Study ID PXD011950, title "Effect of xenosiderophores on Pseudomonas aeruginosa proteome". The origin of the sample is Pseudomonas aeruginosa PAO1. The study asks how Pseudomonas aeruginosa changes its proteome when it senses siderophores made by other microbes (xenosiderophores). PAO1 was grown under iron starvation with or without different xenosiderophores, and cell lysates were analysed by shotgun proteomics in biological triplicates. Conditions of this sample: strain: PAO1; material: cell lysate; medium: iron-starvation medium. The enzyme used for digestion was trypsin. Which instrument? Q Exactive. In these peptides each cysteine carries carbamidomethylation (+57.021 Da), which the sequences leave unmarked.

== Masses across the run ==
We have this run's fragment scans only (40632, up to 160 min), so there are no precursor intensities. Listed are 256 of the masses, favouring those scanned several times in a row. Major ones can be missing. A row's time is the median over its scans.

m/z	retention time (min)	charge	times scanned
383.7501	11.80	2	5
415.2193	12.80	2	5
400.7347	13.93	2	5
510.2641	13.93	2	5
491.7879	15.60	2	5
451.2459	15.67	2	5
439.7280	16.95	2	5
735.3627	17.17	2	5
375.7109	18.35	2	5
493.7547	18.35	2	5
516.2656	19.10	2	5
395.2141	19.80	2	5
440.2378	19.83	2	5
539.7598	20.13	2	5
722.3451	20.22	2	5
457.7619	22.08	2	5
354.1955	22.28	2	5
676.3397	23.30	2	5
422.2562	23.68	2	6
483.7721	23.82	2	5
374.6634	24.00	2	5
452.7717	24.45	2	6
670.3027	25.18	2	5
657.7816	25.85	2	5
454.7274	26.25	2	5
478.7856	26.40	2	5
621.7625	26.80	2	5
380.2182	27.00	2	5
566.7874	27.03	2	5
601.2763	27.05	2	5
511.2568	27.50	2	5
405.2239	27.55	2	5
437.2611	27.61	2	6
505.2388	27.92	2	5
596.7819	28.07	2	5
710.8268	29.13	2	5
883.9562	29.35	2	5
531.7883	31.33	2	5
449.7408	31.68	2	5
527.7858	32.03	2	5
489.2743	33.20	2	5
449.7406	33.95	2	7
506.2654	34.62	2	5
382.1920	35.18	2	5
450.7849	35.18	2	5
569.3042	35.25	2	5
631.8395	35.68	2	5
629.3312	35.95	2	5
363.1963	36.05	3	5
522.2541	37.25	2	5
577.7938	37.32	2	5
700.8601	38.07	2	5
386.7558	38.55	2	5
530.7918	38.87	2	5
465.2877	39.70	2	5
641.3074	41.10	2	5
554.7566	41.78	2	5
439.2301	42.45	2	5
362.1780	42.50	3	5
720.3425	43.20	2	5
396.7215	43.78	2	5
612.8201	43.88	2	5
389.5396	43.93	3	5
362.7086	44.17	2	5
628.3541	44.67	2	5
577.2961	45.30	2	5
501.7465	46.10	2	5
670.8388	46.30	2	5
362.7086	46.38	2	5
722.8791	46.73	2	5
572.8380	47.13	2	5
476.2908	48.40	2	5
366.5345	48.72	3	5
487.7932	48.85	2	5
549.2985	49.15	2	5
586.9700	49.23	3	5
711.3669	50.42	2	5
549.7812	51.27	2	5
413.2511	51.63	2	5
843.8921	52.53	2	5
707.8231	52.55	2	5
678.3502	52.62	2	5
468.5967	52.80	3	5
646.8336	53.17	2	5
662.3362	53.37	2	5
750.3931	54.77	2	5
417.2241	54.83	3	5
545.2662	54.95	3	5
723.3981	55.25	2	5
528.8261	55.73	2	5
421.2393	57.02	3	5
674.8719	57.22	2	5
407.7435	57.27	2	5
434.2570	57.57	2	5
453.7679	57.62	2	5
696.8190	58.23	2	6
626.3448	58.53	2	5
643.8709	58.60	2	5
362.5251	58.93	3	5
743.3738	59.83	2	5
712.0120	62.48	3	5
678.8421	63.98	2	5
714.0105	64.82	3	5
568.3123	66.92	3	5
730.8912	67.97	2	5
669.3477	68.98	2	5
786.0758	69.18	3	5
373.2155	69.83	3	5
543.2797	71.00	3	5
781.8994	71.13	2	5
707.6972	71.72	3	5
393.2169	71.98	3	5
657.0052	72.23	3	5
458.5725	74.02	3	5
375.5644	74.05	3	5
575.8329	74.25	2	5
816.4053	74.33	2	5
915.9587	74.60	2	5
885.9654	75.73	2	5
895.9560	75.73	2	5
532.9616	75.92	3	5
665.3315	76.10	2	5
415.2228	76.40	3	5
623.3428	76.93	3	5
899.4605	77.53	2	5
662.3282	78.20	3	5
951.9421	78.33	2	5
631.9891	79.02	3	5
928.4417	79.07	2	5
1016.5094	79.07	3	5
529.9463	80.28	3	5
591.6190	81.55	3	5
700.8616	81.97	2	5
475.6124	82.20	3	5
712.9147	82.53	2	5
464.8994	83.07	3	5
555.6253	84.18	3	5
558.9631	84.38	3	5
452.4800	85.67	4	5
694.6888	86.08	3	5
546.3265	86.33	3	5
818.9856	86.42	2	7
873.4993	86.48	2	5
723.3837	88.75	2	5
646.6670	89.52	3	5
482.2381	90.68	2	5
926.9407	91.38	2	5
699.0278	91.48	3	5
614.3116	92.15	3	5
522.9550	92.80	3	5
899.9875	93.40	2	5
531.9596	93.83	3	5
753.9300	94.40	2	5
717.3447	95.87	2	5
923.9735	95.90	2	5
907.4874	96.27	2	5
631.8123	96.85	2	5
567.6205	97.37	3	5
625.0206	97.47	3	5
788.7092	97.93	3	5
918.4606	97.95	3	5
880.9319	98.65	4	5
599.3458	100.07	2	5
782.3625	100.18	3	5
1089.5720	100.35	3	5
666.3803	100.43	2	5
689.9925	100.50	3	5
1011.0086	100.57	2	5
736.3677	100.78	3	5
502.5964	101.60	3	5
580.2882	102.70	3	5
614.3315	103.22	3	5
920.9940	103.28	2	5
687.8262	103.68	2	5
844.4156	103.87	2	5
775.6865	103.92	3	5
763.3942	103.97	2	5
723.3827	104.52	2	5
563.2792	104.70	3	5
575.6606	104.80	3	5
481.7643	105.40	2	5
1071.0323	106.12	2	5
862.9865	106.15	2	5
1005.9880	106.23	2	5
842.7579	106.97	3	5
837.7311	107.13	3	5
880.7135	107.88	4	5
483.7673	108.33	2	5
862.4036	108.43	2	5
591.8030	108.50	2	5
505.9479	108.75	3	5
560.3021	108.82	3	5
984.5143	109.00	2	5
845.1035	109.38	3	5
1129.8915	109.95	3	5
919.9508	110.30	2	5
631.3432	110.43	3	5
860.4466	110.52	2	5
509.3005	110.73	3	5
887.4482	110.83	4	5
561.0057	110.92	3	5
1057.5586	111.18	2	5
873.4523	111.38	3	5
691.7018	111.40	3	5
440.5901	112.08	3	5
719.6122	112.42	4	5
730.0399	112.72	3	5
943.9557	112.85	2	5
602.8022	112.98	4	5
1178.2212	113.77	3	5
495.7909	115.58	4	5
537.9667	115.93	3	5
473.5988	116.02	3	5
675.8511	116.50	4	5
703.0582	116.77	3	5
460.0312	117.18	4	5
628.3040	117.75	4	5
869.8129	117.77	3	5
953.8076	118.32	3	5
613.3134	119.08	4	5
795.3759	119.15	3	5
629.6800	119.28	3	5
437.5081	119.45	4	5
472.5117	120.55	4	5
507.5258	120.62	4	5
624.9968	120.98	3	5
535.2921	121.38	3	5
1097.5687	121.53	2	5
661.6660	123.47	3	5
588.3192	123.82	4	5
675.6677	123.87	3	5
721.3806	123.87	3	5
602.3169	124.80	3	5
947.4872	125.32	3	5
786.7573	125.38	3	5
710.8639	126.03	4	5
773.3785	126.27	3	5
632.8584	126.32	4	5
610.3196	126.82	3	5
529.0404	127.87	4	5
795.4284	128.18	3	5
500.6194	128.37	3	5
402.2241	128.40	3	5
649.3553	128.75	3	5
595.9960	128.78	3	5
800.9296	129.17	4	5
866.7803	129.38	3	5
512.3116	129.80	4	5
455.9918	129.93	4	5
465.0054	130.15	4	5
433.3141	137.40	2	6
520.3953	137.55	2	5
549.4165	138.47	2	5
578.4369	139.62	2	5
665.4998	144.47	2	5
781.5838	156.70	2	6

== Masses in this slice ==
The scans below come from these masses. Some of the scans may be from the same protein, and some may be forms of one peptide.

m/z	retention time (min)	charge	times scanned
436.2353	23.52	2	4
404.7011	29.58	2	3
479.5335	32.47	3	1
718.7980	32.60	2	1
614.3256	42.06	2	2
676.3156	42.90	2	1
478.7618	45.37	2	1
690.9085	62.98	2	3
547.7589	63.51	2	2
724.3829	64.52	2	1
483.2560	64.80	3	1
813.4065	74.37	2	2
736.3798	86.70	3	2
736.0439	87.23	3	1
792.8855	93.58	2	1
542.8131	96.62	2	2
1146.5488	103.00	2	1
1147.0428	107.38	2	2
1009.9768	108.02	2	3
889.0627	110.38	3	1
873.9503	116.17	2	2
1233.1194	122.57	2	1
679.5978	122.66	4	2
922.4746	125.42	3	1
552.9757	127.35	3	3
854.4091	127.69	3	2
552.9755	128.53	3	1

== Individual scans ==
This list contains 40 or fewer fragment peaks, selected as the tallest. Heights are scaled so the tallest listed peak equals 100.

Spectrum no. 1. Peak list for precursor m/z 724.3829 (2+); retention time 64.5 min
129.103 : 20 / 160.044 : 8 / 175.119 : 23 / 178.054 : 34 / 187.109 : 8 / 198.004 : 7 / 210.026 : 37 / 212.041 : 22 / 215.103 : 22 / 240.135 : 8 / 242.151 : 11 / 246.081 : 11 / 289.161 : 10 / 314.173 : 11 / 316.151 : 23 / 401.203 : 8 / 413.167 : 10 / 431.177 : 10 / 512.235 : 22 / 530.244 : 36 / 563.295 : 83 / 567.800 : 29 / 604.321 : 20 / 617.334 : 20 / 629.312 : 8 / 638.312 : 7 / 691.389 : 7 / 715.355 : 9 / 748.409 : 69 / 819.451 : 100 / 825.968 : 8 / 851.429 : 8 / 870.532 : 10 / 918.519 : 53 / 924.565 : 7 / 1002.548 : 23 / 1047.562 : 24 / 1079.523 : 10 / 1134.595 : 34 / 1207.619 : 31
What each peak is: 175.119 (y1), 187.109 (a2), 215.103 (b2), 314.173 (b3), 316.151 (internal-VSE), 401.203 (b4), 431.177 (internal-DVSE), 512.235 (b5-H2O), 530.244 (b5), 563.295 (y5), 567.800 (y11²⁺), 617.334 (y12²⁺), 629.312 (b6), 691.389 (y6), 748.409 (y7), 819.451 (y8), 918.519 (y9), 1047.562 (y10), 1134.595 (y11)
Hits: {"VDVSEVAGKPGAYR": "very strong, 99%"}

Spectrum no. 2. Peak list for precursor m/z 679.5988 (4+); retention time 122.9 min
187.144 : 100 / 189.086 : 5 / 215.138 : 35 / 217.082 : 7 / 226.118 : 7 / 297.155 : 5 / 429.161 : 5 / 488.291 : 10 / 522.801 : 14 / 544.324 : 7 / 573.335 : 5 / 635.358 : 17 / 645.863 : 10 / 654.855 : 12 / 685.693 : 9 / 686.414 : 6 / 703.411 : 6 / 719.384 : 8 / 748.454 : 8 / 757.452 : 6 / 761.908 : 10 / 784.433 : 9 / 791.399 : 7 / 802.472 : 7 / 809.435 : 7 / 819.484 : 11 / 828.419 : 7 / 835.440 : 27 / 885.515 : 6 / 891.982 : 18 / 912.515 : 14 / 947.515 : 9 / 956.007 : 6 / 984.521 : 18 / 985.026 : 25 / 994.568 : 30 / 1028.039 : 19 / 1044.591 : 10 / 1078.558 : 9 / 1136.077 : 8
What each peak is: 187.144 (a2), 189.086 (internal-TS), 215.138 (b2), 217.082 (internal-TD), 544.324 (y5), 645.863 (y12-H2O²⁺), 654.855 (y12²⁺), 685.693 (y19³⁺), 719.384 (y20³⁺), 761.908 (y14²⁺), 791.399 (y22³⁺), 809.435 (y8), 835.440 (y15²⁺), 891.982 (y16²⁺), 956.007 (y17²⁺), 984.521 (y18²⁺), 985.026 (y18²⁺ iso1), 1028.039 (y19²⁺), 1078.558 (y20²⁺), 1136.077 (y21²⁺)
Hits: {"TLETDTSGQLFVDRLTEAGHNLAAR": "very strong, 99%"}

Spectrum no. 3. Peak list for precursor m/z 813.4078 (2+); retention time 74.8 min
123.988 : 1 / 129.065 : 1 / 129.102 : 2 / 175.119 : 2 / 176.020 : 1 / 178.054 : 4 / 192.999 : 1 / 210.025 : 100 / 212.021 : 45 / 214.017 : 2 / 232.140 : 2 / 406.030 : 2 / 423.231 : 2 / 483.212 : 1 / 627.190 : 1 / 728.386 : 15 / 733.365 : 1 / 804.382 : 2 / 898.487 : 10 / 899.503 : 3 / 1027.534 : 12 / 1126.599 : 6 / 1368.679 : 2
What each peak is: 129.065 (b2), 175.119 (y1), 423.231 (y3), 728.386 (y6), 898.487 (y8), 1027.534 (y9), 1126.599 (y10), 1368.679 (y14)
Hits: {"GAEGGGAVEGLPAHTFR": "very strong, 99%"}

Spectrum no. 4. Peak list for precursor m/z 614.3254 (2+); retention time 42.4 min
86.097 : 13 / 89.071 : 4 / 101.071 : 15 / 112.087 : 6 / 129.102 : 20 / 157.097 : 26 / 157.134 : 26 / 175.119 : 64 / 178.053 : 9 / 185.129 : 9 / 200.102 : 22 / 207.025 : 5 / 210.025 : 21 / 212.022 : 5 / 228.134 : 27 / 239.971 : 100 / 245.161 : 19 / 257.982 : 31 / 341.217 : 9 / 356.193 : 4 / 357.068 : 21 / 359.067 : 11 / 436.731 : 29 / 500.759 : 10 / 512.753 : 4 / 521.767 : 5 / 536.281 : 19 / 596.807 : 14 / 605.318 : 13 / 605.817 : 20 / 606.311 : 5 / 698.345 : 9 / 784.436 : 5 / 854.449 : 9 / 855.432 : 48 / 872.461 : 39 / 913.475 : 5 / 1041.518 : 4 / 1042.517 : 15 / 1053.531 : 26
What each peak is: 86.097 (immonium L/I), 101.071 (immonium Q), 112.087 (immonium R-NH3), 129.102 (a2), 157.097 (b2), 175.119 (y1), 200.102 (internal-AQ), 228.134 (b3), 356.193 (b4), 436.731 (y7²⁺), 500.759 (y8²⁺), 536.281 (y9²⁺), 605.318 (p-H2O²⁺), 605.817 (p-NH3²⁺), 698.345 (internal-PLSERD), 854.449 (y7-H2O), 855.432 (y7-NH3), 872.461 (y7), 1053.531 (b10)
Hits: {"GVAQPLSERDR": "strong, 90%"}

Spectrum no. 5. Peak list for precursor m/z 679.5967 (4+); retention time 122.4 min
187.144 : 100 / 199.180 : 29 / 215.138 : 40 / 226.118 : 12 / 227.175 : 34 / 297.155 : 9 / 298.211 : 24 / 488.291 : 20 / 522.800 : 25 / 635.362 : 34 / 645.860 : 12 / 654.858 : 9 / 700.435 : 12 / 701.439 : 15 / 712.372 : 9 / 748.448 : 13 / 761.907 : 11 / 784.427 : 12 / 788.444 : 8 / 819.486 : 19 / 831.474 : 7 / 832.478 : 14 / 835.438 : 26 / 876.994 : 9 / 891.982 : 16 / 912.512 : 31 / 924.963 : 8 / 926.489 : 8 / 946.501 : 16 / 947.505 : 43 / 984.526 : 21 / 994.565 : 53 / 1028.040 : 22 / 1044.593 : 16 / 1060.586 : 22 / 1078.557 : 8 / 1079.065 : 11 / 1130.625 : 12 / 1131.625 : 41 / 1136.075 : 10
Same precursor as scan 2 and at about the same time. Shared peaks include scan 2's y12²⁺, y14²⁺, y15²⁺, y16²⁺, y18²⁺, y19²⁺, y20²⁺ and y21²⁺.
What each peak is: 187.144 (a2), 215.138 (b2), 645.860 (y12-H2O²⁺), 654.858 (y12²⁺), 712.372 (y13²⁺), 761.907 (y14²⁺), 835.438 (y15²⁺), 891.982 (y16²⁺), 947.505 (y17-NH3²⁺), 984.526 (y18²⁺), 1028.040 (y19²⁺), 1078.557 (y20²⁺), 1079.065 (y20²⁺ iso1), 1136.075 (y21²⁺)
Hits: {"TLETDTSGQLFVDRLTEAGHNLAAR": "strong, 90%"}
Probable second peptide in the scan: TLANDRIPLPQAIFGAGRK/3 at m/z 680.06, with 488.291 (y5), 635.362 (y6), 748.448 (y7), 784.427 (b7), 819.486 (y8), 994.565 (b9), 1044.593 (y10)

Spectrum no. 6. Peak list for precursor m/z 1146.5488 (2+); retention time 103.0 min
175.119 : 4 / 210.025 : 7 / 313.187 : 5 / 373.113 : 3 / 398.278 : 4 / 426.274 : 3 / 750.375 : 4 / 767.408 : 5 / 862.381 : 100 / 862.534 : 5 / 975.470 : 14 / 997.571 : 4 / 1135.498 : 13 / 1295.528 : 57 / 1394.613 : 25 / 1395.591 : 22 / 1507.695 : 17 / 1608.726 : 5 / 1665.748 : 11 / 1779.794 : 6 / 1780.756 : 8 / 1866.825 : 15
What each peak is: 175.119 (y1), 313.187 (b4), 398.278 (a5), 426.274 (b5), 767.408 (b9-H2O), 862.381 (y8), 975.470 (y9), 997.571 (b11), 1135.498 (y10), 1295.528 (y11), 1507.695 (y13), 1608.726 (y14), 1665.748 (y15), 1779.794 (y16), 1866.825 (y17)
Hits: {"ALAGLSNGTLVCCLPGSTNACR": "very strong, 99%"}

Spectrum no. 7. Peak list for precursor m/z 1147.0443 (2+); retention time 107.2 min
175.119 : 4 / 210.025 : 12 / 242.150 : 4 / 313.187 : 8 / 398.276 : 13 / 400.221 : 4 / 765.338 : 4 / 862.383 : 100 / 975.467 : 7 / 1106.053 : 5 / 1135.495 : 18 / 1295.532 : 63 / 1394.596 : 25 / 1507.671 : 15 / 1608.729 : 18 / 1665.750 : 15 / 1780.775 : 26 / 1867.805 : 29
Compared with scan 6, this peptide measures about 0.99 Da heavier. Recurring here: scan 6's y1, y8, y9, y10, y11, y13, y14 and y15. Moved by the same mass: that scan's y16 to 1780.775, y17 to 1867.805.
What each peak is: 175.119 (y1), 242.150 (internal-LAG), 313.187 (b4), 765.338 (y7), 862.383 (y8), 975.467 (y9), 1135.495 (y10), 1295.532 (y11), 1394.596 (y12), 1507.671 (y13), 1608.729 (y14), 1665.750 (y15), 1780.775 (y16), 1867.805 (y17)
Hits: {"ALAGLSN[Deamidated]GTLVCCLPGSTNACR": "strong, 90%"}

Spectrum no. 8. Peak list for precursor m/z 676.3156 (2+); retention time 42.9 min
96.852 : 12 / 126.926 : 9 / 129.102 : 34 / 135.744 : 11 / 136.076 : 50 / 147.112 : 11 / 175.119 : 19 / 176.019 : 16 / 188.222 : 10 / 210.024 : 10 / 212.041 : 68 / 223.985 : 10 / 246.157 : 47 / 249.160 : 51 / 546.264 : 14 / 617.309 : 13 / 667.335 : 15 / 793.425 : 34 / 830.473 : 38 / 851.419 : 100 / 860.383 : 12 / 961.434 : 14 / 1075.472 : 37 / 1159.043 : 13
What each peak is: 136.076 (immonium Y), 175.119 (y1), 246.157 (y2), 249.160 (a2), 546.264 (y5), 860.383 (y8), 961.434 (y9), 1075.472 (y10)
Hits: {"LYNTNEANAN[Deamidated]AR": "strong, 95%"}

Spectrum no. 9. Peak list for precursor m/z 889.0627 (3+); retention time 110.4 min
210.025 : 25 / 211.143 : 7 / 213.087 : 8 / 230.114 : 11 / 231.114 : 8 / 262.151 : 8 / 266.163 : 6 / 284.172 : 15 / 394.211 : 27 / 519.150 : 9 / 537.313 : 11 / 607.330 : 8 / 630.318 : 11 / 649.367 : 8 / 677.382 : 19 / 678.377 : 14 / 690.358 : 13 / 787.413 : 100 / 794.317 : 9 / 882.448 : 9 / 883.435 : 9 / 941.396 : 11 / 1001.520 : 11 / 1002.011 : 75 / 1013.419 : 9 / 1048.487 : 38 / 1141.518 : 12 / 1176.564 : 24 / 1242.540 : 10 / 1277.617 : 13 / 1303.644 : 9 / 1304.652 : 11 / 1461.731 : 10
What each peak is: 230.114 (internal-TQ), 262.151 (y2), 394.211 (y7²⁺), 519.150 (b4), 690.358 (y6), 787.413 (y7), 794.317 (b6), 941.396 (b7), 1048.487 (y9), 1176.564 (y10), 1277.617 (y11)
Hits: {"DCNEKFFATQFTQCTPPTMVSR": "strong, 90%"}

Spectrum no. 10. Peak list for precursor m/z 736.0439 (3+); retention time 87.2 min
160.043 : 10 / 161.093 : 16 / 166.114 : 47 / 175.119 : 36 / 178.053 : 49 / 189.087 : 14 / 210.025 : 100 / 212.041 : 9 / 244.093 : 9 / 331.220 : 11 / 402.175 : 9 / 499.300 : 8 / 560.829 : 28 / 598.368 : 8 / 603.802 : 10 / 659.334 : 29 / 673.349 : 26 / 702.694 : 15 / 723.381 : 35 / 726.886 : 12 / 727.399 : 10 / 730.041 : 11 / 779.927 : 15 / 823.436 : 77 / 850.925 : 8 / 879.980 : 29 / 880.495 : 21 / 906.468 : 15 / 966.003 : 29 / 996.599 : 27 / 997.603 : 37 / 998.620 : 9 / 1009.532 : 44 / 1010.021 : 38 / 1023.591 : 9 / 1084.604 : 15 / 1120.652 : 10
What each peak is: 161.093 (a2), 166.114 (y2²⁺), 175.119 (y1), 189.087 (b2), 331.220 (y2), 659.334 (y11²⁺), 673.349 (y18³⁺), 723.381 (y12²⁺), 730.041 (p-H2O³⁺), 779.927 (y13²⁺), 823.436 (y14²⁺), 879.980 (y15²⁺), 966.003 (y17²⁺), 1009.532 (y18²⁺)
Hits: {"TSSGDLSLKCPTEVAITDRR": "strong, 90%"}

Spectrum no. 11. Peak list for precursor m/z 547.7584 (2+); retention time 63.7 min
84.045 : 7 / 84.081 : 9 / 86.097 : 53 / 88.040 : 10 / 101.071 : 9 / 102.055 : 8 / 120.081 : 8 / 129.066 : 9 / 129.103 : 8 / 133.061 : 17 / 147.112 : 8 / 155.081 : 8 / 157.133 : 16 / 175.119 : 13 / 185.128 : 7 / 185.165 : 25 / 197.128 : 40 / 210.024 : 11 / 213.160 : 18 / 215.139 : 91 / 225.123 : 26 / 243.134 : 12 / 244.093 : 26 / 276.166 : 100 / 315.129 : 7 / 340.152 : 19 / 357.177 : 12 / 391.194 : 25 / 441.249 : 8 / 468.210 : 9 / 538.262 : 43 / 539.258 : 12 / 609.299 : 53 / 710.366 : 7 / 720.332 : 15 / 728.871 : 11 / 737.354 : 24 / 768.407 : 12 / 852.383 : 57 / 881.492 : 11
What each peak is: 84.045 (immonium E-H2O), 86.097 (immonium L/I), 88.040 (immonium D), 101.071 (immonium Q), 102.055 (a1), 120.081 (immonium F), 175.119 (y1), 215.139 (a2), 225.123 (b2-H2O), 243.134 (b2), 244.093 (internal-DQ), 276.166 (y2), 315.129 (internal-DQA), 340.152 (b3-H2O), 357.177 (internal-IDQ), 391.194 (y3), 468.210 (b4-H2O), 538.262 (y4), 609.299 (y5), 720.332 (y6-NH3), 737.354 (y6), 852.383 (y7)
Hits: {"EIDQAFDTR": "very strong, 99%"}

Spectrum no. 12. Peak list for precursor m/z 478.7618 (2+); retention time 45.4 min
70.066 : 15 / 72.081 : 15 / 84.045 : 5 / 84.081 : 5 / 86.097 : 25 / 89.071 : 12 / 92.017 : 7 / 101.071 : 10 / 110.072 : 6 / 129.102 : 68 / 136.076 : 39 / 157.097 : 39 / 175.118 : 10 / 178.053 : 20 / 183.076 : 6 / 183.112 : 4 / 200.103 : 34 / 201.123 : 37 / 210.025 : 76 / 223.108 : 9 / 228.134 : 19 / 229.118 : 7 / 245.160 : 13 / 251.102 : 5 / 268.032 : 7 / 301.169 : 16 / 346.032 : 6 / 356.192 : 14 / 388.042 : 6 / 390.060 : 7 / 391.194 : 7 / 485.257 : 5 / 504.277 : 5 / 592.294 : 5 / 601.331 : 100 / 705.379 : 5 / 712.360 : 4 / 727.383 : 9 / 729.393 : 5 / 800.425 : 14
Relative to scan 4, the neutral mass is about 271.13 Da lighter. The peaks in common include scan 4's b2, b3, b4 and y1. Moved by the same mass, divided by the ion's charge: scan 4's y7 to 601.331 (y5 here), y7²⁺ to 301.169 (y5²⁺ here).
What each peak is: 70.066 (immonium P), 72.081 (immonium V), 84.045 (immonium E-H2O), 86.097 (immonium L/I), 101.071 (immonium Q), 129.102 (a2), 157.097 (b2), 175.118 (y1), 183.112 (internal-LS-H2O), 200.103 (internal-AQ), 201.123 (internal-LS), 228.134 (b3), 301.169 (y5²⁺), 356.192 (b4), 391.194 (y3), 504.277 (y4), 601.331 (y5), 712.360 (y6-NH3), 729.393 (y6), 800.425 (y7)
Hits: {"GVAQPLSER": "very strong, 99%"}

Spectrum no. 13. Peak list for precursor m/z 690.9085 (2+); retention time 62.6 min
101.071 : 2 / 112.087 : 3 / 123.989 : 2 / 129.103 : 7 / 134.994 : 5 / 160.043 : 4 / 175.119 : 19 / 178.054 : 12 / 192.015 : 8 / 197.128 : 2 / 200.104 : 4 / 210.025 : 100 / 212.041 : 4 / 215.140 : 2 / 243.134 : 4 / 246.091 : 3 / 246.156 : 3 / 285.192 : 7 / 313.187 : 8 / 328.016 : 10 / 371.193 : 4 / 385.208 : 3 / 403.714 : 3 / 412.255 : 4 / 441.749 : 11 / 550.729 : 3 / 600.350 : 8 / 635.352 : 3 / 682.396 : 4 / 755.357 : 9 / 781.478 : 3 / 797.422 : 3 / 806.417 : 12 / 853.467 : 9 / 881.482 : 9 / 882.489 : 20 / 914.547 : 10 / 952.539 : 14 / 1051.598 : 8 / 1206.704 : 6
What each peak is: 101.071 (a2), 112.087 (immonium R-NH3), 175.119 (y1), 200.104 (b3), 285.192 (a4), 313.187 (b4), 412.255 (b5), 600.350 (y5), 682.396 (p-NH3²⁺), 781.478 (b8), 853.467 (y7-NH3), 952.539 (y8-NH3), 1051.598 (y9-NH3), 1206.704 (b12)
Hits: {"AGALVVNRPQSLR": "strong, 90%"}

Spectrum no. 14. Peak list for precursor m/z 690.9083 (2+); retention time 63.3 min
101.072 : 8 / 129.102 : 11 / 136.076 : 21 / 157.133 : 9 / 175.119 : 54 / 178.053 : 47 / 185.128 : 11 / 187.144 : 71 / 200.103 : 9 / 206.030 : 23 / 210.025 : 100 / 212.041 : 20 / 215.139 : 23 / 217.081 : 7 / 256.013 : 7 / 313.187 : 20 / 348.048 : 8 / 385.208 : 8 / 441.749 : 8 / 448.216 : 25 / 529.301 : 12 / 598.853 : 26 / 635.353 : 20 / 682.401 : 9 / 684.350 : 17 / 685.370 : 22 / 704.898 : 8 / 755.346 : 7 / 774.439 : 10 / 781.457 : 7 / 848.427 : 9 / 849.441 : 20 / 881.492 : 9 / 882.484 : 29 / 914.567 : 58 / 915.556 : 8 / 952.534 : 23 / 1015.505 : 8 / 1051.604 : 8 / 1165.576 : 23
Same precursor as scan 13. Recurring here: that scan's b3, b4 and y1.
What each peak is: 101.072 (a2), 175.119 (y1), 200.103 (b3), 313.187 (b4), 682.401 (p-NH3²⁺), 781.457 (b8), 952.534 (y8-NH3), 1051.604 (y9-NH3)
Hits: {"AGALVVNRPQSLR": "strong, 90%"}

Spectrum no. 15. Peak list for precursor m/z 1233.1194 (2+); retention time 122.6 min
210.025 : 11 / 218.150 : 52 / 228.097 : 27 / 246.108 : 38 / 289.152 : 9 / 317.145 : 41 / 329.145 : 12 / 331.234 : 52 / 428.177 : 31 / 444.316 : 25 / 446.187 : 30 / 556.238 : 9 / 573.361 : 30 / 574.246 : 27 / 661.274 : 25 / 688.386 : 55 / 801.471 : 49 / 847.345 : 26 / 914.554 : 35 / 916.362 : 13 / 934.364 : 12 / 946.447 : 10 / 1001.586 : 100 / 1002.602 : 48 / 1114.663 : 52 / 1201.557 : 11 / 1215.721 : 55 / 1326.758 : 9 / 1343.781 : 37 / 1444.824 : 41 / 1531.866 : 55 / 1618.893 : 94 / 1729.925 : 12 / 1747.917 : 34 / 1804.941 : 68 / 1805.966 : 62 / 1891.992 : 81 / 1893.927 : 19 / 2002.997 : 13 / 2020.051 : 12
What each peak is: 218.150 (y2), 228.097 (b3-H2O), 246.108 (b3), 289.152 (a4), 317.145 (b4), 329.145 (internal-AEQ), 331.234 (y3), 428.177 (b5-H2O), 444.316 (y4), 446.187 (b5), 556.238 (b6-H2O), 573.361 (y5), 574.246 (b6), 661.274 (b7), 688.386 (y6), 801.471 (y7), 847.345 (b9), 914.554 (y8), 916.362 (b10-H2O), 934.364 (b10), 1001.586 (y9), 1114.663 (y10), 1215.721 (y11), 1326.758 (y12-NH3), 1343.781 (y12), 1444.824 (y13), 1531.866 (y14), 1618.893 (y15), 1729.925 (y16-H2O), 1747.917 (y16), 1804.941 (y17), 1891.992 (y18), 2002.997 (y19-NH3), 2020.051 (y19)
Hits: {"SSAAEQSGESSTQTLSLLDEIIAK": "very strong, 99%"}

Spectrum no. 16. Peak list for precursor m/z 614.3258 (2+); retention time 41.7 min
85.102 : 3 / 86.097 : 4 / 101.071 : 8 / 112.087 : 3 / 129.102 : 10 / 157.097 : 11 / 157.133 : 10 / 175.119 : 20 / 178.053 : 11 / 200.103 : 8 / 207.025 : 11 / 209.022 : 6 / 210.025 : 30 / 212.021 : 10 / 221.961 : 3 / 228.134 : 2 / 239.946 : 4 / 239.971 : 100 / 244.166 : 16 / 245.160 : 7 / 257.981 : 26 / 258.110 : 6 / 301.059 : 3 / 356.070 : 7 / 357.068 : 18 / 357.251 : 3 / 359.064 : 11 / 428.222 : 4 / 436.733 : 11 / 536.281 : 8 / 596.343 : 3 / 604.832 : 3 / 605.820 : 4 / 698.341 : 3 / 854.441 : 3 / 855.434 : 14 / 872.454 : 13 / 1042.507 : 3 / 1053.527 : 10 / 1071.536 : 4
Same precursor as scan 4. The peaks in common include that scan's b2, b3, b10, y1, y7, y7²⁺ and y9²⁺.
What each peak is: 86.097 (immonium L/I), 101.071 (immonium Q), 112.087 (immonium R-NH3), 129.102 (a2), 157.097 (b2), 175.119 (y1), 228.134 (b3), 428.222 (y7-NH3²⁺), 436.733 (y7²⁺), 536.281 (y9²⁺), 854.441 (y7-H2O), 855.434 (y7-NH3), 872.454 (y7), 1053.527 (b10)
Hits: {"GVAQPLSERDR": "strong, 90%"}

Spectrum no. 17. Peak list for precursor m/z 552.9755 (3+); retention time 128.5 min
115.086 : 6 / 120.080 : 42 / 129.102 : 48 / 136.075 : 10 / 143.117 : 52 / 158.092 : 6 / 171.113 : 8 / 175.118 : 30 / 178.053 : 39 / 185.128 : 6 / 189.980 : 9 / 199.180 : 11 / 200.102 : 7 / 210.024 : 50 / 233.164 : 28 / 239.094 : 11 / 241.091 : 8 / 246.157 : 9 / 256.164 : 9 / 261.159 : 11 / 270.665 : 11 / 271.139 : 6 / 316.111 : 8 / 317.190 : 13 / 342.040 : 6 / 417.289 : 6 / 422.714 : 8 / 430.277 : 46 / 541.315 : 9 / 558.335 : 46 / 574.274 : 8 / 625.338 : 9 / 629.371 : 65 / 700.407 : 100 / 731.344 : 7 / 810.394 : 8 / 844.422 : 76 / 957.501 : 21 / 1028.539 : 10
What each peak is: 143.117 (a2), 158.092 (y1-NH3), 171.113 (b2), 175.118 (y1), 185.128 (internal-AI), 200.102 (internal-AQ), 246.157 (y2), 256.164 (internal-AIA), 271.139 (internal-AAQ), 317.190 (y3), 422.714 (b8²⁺), 430.277 (y4), 541.315 (y5-NH3), 558.335 (y5), 629.371 (y6), 700.407 (y7), 844.422 (b8), 957.501 (b9), 1028.539 (b10)
Hits: {"IGDKLMDAIAAQLAAR": "very strong, 99%"}

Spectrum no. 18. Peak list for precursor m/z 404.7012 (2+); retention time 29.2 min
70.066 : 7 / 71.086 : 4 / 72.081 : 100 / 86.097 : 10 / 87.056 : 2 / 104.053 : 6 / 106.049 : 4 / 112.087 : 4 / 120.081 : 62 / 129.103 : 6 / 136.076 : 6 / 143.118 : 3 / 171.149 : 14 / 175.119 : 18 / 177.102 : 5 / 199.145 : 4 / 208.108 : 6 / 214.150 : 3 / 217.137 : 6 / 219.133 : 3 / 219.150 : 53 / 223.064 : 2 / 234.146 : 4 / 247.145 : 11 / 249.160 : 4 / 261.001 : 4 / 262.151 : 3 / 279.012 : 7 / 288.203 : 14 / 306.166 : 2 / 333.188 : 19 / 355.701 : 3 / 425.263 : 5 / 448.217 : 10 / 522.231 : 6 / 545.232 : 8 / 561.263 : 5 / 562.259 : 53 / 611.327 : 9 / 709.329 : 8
What each peak is: 72.081 (immonium V), 87.056 (immonium N), 112.087 (immonium R-NH3), 120.081 (immonium F), 175.119 (y1), 219.150 (a2), 247.145 (b2), 262.151 (y2), 333.188 (y3), 448.217 (y4), 545.232 (y5-NH3), 562.259 (y5), 709.329 (y6)
Hits: {"VFNDASR": "very strong, 99%"}

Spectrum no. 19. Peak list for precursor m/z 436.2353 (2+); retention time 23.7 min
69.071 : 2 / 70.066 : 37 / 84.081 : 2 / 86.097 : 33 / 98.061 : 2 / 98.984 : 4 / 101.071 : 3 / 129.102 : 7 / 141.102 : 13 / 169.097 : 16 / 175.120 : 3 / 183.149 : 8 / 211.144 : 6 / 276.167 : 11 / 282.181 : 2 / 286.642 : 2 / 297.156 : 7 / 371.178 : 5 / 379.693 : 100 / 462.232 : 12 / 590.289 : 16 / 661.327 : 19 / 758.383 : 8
What each peak is: 70.066 (immonium P), 86.097 (immonium L/I), 101.071 (immonium Q), 141.102 (internal-PA-CO), 169.097 (internal-PA), 175.120 (y1), 183.149 (a2), 211.144 (b2), 276.167 (y2), 282.181 (b3), 286.642 (y5-H2O²⁺), 297.156 (internal-PAQ), 371.178 (y7-NH3²⁺), 379.693 (y7²⁺), 462.232 (y4), 590.289 (y5), 661.327 (y6), 758.383 (y7)
Hits: {"IPAQGETR": "very strong, 99%"}

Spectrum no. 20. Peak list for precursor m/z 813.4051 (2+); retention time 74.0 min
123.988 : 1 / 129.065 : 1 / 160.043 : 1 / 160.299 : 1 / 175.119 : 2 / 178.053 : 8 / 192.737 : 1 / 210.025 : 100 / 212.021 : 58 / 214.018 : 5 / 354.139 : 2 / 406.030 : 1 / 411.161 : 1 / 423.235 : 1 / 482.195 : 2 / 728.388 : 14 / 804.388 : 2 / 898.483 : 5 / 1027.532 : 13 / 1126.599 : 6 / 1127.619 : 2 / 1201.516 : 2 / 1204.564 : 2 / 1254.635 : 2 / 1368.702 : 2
Same precursor as scan 3. Shared peaks include that scan's b2, y1, y3, y6, y8, y9, y10 and y14.
What each peak is: 129.065 (b2), 175.119 (y1), 354.139 (b5-H2O), 411.161 (b6-H2O), 423.235 (y3), 482.195 (b7-H2O), 728.388 (y6), 804.388 (p-H2O²⁺), 898.483 (y8), 1027.532 (y9), 1126.599 (y10), 1254.635 (y12), 1368.702 (y14)
Hits: {"GAEGGGAVEGLPAHTFR": "very strong, 99%"}

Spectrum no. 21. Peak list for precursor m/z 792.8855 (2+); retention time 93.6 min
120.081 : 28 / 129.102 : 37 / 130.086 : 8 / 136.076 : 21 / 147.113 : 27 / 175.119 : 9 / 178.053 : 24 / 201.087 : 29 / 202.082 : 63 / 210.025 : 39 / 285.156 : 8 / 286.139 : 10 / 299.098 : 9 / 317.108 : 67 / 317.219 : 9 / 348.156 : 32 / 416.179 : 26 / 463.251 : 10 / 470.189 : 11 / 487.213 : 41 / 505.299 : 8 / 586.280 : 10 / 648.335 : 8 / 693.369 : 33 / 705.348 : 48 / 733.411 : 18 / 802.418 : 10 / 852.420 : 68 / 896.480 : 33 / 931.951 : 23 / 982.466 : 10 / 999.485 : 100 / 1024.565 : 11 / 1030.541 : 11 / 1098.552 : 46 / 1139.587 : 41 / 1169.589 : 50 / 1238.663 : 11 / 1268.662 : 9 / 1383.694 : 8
What each peak is: 120.081 (immonium F), 129.102 (y1-H2O), 130.086 (y1-NH3), 147.113 (y1), 202.082 (b2), 286.139 (internal-DVA), 299.098 (b3-H2O), 317.108 (b3), 416.179 (b4), 463.251 (y4), 470.189 (b5-NH3), 487.213 (b5), 586.280 (b6), 648.335 (y6), 705.348 (y7), 852.420 (y8), 982.466 (y9-NH3), 999.485 (y9), 1098.552 (y10), 1169.589 (y11), 1268.662 (y12), 1383.694 (y13)
Hits: {"NSDVAVFFGGQTTNK": "very strong, 99%"}

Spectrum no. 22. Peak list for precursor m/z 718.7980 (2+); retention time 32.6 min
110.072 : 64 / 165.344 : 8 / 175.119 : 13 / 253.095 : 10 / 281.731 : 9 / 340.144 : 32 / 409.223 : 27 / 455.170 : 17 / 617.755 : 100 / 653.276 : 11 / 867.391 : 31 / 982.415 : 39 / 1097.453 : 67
What each peak is: 110.072 (immonium H), 175.119 (y1), 253.095 (internal-HD), 340.144 (b3), 409.223 (y3), 455.170 (b4), 617.755 (y10²⁺), 653.276 (y11²⁺), 867.391 (y7), 982.415 (y8), 1097.453 (y9)
Hits: {"MAHDDSQQDYAR": "very strong, 99%"}

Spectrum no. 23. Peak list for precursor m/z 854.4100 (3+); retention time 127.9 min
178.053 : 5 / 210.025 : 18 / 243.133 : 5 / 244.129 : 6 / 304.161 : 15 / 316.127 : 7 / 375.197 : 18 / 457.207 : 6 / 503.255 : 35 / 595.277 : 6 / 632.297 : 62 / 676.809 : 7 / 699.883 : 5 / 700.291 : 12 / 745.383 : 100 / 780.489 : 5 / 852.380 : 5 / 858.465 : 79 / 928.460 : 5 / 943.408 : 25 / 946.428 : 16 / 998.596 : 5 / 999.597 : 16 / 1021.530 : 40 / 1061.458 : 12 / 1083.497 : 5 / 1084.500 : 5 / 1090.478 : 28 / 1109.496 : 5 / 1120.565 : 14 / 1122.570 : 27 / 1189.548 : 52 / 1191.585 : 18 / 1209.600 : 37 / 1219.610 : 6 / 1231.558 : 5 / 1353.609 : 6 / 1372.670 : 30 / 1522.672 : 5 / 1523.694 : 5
What each peak is: 243.133 (internal-LE), 244.129 (b2), 304.161 (y2), 375.197 (y3), 457.207 (internal-DPPF), 503.255 (y4), 595.277 (b10²⁺), 632.297 (y5), 676.809 (b11²⁺), 700.291 (internal-PPFDNE), 745.383 (y6), 852.380 (b14²⁺), 858.465 (y7), 943.408 (b8), 1021.530 (y8), 1090.478 (b9), 1122.570 (y9), 1189.548 (b10), 1191.585 (y10-H2O), 1209.600 (y10), 1372.670 (y11), 1522.672 (b13-H2O)
Hits: {"KDPPFDNEFVYSTYLLEQAER": "very strong, 99%"}

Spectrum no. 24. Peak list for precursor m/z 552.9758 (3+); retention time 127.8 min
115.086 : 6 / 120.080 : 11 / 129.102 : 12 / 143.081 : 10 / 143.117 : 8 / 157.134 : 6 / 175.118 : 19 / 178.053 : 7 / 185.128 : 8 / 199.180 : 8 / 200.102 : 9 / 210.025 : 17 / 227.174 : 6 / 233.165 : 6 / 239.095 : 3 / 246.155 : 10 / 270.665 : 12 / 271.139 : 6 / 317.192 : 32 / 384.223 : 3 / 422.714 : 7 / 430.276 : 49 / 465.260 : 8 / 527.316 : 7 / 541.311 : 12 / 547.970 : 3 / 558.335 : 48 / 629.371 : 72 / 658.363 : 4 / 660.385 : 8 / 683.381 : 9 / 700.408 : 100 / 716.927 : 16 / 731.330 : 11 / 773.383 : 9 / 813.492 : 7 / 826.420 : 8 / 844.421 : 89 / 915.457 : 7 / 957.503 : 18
The same precursor as scan 17. Recurring here: that scan's b9, y1, y2, y3, y4, y5, y6 and y7.
What each peak is: 115.086 (internal-AA-CO), 143.081 (internal-AA), 143.117 (a2), 157.134 (internal-AI-CO), 175.118 (y1), 185.128 (internal-AI), 200.102 (internal-AQ), 246.155 (y2), 271.139 (internal-AAQ), 317.192 (y3), 384.223 (internal-IAAQ), 422.714 (b8²⁺), 430.276 (y4), 527.316 (b5), 541.311 (y5-NH3), 558.335 (y5), 629.371 (y6), 658.363 (b6), 683.381 (y7-NH3), 700.408 (y7), 773.383 (b7), 813.492 (y8), 844.421 (b8), 957.503 (b9)
Hits: {"IGDKLMDAIAAQLAAR": "very strong, 99%"}

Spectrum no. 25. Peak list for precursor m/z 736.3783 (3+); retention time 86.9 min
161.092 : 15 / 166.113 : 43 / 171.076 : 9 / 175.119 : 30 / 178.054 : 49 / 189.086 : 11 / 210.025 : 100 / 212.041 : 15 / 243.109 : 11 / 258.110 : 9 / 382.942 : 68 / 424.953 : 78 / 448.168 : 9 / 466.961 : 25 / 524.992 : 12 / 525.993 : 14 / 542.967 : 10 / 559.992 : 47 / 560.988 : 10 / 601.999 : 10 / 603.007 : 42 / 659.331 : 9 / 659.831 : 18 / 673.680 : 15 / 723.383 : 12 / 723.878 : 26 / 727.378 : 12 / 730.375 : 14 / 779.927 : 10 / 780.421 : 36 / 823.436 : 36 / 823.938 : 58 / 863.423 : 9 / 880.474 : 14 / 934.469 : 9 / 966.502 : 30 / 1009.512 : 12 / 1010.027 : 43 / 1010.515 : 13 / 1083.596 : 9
What each peak is: 161.092 (a2), 166.113 (y2²⁺), 171.076 (b2-H2O), 175.119 (y1), 189.086 (b2), 258.110 (b3-H2O), 448.168 (b5), 659.331 (y11²⁺), 659.831 (y11²⁺ iso1), 723.383 (y12²⁺), 730.375 (p-NH3³⁺), 779.927 (y13²⁺), 780.421 (y13²⁺ iso1), 823.436 (y14²⁺), 823.938 (y14²⁺ iso1), 1009.512 (y18²⁺)
Hits: {"TSSGDLSLKCPTEVAITDRR isolated at M+1": "strong, 90%"}

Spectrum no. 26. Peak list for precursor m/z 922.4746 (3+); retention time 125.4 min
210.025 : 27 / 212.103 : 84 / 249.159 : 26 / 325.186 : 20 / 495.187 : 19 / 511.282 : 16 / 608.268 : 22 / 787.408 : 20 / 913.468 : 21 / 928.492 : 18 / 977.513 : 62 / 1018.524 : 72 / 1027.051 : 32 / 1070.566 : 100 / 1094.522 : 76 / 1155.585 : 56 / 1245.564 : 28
What each peak is: 212.103 (internal-PN), 325.186 (internal-PNL), 495.187 (b5-H2O), 608.268 (b6-H2O), 977.513 (y17²⁺), 1018.524 (y9), 1027.051 (y18²⁺), 1070.566 (y19²⁺), 1155.585 (y10)
Hits: {"EGDPNLSVILETLTQHGSQQIMAQR": "weak, 60%"}

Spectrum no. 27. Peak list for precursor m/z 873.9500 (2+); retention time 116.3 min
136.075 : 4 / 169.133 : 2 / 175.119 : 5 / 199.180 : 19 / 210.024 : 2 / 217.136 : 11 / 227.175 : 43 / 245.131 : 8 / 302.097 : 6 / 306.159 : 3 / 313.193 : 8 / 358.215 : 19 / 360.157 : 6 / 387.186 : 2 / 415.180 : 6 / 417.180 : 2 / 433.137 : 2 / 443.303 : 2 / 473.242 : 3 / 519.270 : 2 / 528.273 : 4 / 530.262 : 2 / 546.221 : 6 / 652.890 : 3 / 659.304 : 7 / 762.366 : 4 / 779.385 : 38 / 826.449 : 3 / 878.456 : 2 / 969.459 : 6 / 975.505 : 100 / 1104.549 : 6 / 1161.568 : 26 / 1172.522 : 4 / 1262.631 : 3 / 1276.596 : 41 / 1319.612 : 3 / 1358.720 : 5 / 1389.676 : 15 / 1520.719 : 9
What each peak is: 136.075 (immonium Y), 175.119 (y1), 199.180 (a2), 217.136 (internal-LM-CO), 227.175 (b2), 245.131 (internal-LM), 302.097 (internal-DGE), 358.215 (b3), 360.157 (internal-MID), 415.180 (internal-IDGE), 417.180 (internal-MIDG), 473.242 (internal-LMID), 519.270 (y4), 779.385 (y6), 878.456 (y7), 975.505 (y8), 1104.549 (y9), 1161.568 (y10), 1276.596 (y11), 1389.676 (y12), 1520.719 (y13)
Hits: {"ILMIDGEPVPYCLAR": "very strong, 99%"}

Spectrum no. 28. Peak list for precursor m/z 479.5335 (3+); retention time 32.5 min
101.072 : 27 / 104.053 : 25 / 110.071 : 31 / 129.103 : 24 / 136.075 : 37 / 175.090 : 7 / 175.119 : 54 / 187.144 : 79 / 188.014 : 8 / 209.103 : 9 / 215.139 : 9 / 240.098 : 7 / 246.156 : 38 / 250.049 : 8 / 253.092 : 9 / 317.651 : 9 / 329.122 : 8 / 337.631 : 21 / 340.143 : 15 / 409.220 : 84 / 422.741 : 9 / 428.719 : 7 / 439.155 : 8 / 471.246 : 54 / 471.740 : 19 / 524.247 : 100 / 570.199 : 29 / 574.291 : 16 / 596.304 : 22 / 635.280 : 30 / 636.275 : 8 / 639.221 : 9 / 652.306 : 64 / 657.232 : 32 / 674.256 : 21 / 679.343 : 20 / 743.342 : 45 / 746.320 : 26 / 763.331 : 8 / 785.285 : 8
Same neutral mass as scan 22, at another charge and at about the same time. The peaks in common include that scan's b3, y1 and y3.
What each peak is: 101.072 (immonium Q), 104.053 (immonium M), 110.071 (immonium H), 136.075 (immonium Y), 175.090 (a2), 175.119 (y1), 209.103 (internal-AH), 246.156 (y2), 253.092 (internal-HD), 317.651 (y5-H2O²⁺), 329.122 (b6²⁺), 340.143 (b3), 409.220 (y3), 439.155 (internal-AHDD), 524.247 (y4), 570.199 (b5), 635.280 (y5-NH3), 639.221 (b6-H2O), 652.306 (y5), 657.232 (b6), 763.331 (y6-NH3), 785.285 (b7)
Hits: {"MAHDDSQQDYAR": "very strong, 99%"}

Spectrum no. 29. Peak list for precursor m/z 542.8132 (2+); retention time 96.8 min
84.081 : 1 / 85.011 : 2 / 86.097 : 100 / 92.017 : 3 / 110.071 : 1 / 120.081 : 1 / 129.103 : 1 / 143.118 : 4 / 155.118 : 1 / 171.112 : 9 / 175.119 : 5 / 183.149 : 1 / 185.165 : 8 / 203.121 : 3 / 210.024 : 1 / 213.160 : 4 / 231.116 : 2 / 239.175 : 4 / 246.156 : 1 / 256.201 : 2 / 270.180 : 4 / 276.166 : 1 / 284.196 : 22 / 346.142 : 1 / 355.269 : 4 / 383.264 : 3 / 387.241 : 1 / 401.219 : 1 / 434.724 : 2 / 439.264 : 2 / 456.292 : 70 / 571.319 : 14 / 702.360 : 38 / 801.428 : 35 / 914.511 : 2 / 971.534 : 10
What each peak is: 86.097 (immonium L/I), 143.118 (a2), 171.112 (b2), 175.119 (y1), 185.165 (internal-IV-CO), 203.121 (internal-VM-CO), 213.160 (internal-IV), 231.116 (internal-VM), 246.156 (y2), 256.201 (a3), 270.180 (internal-GIV), 284.196 (b3), 346.142 (internal-VMD), 355.269 (a4), 383.264 (b4), 401.219 (y7²⁺), 439.264 (y4-NH3), 456.292 (y4), 571.319 (y5), 702.360 (y6), 801.428 (y7), 914.511 (y8), 971.534 (y9)
Hits: {"LGIVMDPIAR": "very strong, 99%"}

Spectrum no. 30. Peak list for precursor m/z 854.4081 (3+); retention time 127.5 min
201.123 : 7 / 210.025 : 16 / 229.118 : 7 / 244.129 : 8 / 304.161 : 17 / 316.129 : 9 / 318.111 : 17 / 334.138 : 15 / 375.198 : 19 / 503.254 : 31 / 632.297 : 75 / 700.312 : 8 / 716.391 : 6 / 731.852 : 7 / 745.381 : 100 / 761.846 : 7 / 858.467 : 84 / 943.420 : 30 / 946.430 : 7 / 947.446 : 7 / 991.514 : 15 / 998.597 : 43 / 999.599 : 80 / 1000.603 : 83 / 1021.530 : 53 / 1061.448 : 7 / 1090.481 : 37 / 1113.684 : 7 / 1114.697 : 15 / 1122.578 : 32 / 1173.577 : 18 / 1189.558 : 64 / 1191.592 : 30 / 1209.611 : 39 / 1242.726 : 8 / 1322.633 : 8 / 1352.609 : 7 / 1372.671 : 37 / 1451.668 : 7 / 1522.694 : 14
The same precursor as scan 23 and at about the same time. Recurring here: scan 23's y4, y5, y6, y7, y8, y9, y10 and y11.
What each peak is: 244.129 (b2), 304.161 (y2), 375.198 (y3), 503.254 (y4), 632.297 (y5), 745.381 (y6), 761.846 (b13-H2O²⁺), 858.467 (y7), 943.420 (b8), 1021.530 (y8), 1090.481 (b9), 1122.578 (y9), 1189.558 (b10), 1191.592 (y10-H2O), 1209.611 (y10), 1352.609 (b11), 1372.671 (y11), 1522.694 (b13-H2O)
Hits: {"KDPPFDNEFVYSTYLLEQAER": "very strong, 99%"}

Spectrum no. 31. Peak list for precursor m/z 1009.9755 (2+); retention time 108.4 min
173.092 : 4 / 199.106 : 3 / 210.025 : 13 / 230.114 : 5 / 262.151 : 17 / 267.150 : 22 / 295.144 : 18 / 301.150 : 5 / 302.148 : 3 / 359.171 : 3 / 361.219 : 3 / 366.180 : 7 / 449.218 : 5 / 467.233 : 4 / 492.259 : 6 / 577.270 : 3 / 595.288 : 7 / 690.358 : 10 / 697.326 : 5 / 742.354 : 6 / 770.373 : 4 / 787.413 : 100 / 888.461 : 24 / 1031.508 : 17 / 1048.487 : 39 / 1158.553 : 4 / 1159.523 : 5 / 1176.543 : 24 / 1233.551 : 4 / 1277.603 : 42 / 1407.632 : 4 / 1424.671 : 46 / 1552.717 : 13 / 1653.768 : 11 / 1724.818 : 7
Against scan 9, this peptide measures about 646.23 Da lighter. Shared peaks include that scan's y2, y6, y7, y9, y10 and y11.
What each peak is: 173.092 (internal-AT), 199.106 (internal-TP), 230.114 (internal-TQ), 262.151 (y2), 267.150 (a2), 295.144 (b2), 301.150 (internal-ATQ), 361.219 (y3), 366.180 (b3), 449.218 (b4-H2O), 467.233 (b4), 492.259 (y4), 577.270 (b5-H2O), 595.288 (b5), 690.358 (y6), 742.354 (b6), 787.413 (y7), 888.461 (y8), 1048.487 (y9), 1158.553 (y10-H2O), 1159.523 (y10-NH3), 1176.543 (y10), 1277.603 (y11), 1407.632 (y12-NH3), 1424.671 (y12), 1552.717 (y13), 1653.768 (y14), 1724.818 (y15)
Hits: {"FFATQFTQCTPPTMVSR": "very strong, 99%"}

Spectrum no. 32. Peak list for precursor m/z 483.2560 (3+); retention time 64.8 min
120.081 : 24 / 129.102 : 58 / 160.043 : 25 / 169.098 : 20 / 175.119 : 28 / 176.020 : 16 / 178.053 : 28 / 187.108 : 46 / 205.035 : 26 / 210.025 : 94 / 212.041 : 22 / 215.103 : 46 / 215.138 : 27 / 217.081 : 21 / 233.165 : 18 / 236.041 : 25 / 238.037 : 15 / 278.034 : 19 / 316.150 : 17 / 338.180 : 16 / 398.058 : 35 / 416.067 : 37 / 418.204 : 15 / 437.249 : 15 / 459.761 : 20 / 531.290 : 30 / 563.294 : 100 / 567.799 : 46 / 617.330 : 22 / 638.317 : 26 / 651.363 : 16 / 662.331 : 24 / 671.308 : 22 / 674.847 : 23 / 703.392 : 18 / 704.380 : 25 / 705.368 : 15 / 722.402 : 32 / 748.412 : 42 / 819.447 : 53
Same neutral mass as scan 1, at another charge and at about the same time. Shared peaks include scan 1's b2, y1, y5, y7, y8, y11²⁺ and y12²⁺.
What each peak is: 175.119 (y1), 187.108 (a2), 215.103 (b2), 316.150 (internal-VSE), 338.180 (y2), 459.761 (y9²⁺), 563.294 (y5), 567.799 (y11²⁺), 617.330 (y12²⁺), 674.847 (y13²⁺), 748.412 (y7), 819.447 (y8)
Hits: {"VDVSEVAGKPGAYR": "very strong, 99%"}

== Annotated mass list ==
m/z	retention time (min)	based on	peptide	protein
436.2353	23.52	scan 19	IPAQGETR	gshB
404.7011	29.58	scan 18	VFNDASR	gshB
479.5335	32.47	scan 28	MAHDDSQQDYAR	Uricase PuuD (Q9I1B3)
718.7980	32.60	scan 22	MAHDDSQQDYAR	Uricase PuuD (Q9I1B3)
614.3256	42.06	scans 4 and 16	GVAQPLSERDR	gshB
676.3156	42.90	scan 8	LYNTNEANAN[Deamidated]AR	Uricase PuuD (Q9I1B3)
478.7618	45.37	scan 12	GVAQPLSER	gshB
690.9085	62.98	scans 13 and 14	AGALVVNRPQSLR	gshB
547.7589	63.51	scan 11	EIDQAFDTR	gshB
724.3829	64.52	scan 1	VDVSEVAGKPGAYR	Uricase PuuD (Q9I1B3)
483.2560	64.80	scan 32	VDVSEVAGKPGAYR	Uricase PuuD (Q9I1B3)
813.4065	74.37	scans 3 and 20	GAEGGGAVEGLPAHTFR	Uricase PuuD (Q9I1B3)
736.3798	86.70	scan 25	TSSGDLSLKCPTEVAITDRR isolated at M+1	Uricase PuuD (Q9I1B3)
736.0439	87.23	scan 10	TSSGDLSLKCPTEVAITDRR	Uricase PuuD (Q9I1B3)
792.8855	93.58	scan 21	NSDVAVFFGGQTTNK	Uricase PuuD (Q9I1B3)
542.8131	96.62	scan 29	LGIVMDPIAR	gshB
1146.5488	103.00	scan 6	ALAGLSNGTLVCCLPGSTNACR	moaB2
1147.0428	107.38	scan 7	ALAGLSN[Deamidated]GTLVCCLPGSTNACR	moaB2
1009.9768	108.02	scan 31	FFATQFTQCTPPTMVSR	gshB
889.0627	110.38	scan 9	DCNEKFFATQFTQCTPPTMVSR	gshB
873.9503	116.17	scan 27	ILMIDGEPVPYCLAR	gshB
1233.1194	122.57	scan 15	SSAAEQSGESSTQTLSLLDEIIAK	Uricase PuuD (Q9I1B3)
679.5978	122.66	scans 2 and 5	TLETDTSGQLFVDRLTEAGHNLAAR	moaB2
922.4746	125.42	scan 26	EGDPNLSVILETLTQHGSQQIMAQR (uncertain)	gshB, if the peptide is right
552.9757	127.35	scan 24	IGDKLMDAIAAQLAAR	gshB
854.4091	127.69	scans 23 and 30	KDPPFDNEFVYSTYLLEQAER	gshB
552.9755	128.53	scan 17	IGDKLMDAIAAQLAAR	gshB

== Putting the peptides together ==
- Scans 1, 3, 8, 10, 15, 20, 21, 22, 25, 28 and 32: 7 peptides of Uricase PuuD (PA2366, Q9I1B3). These scans cover residues 4-27, 30-41, 302-338, 355-369, 372-383 and 451-464 of its 494 residues.
- Scans 2, 5, 6 and 7: 2 peptides of Molybdenum cofactor biosynthesis protein B (moaB2, Q9HZH7). These scans cover residues 24-48 and 124-145 of its 179 residues.
- Scans 4, 9, 11, 12, 13, 14, 16, 17, 18, 19, 23, 24, 27, 29, 30 and 31: 12 peptides of Glutathione synthetase (gshB, Q9I697). These scans cover residues 5-14, 60-66, 88-143, 212-234, 243-253 and 293-317 of its 317 residues. Scan 26 may belong here too.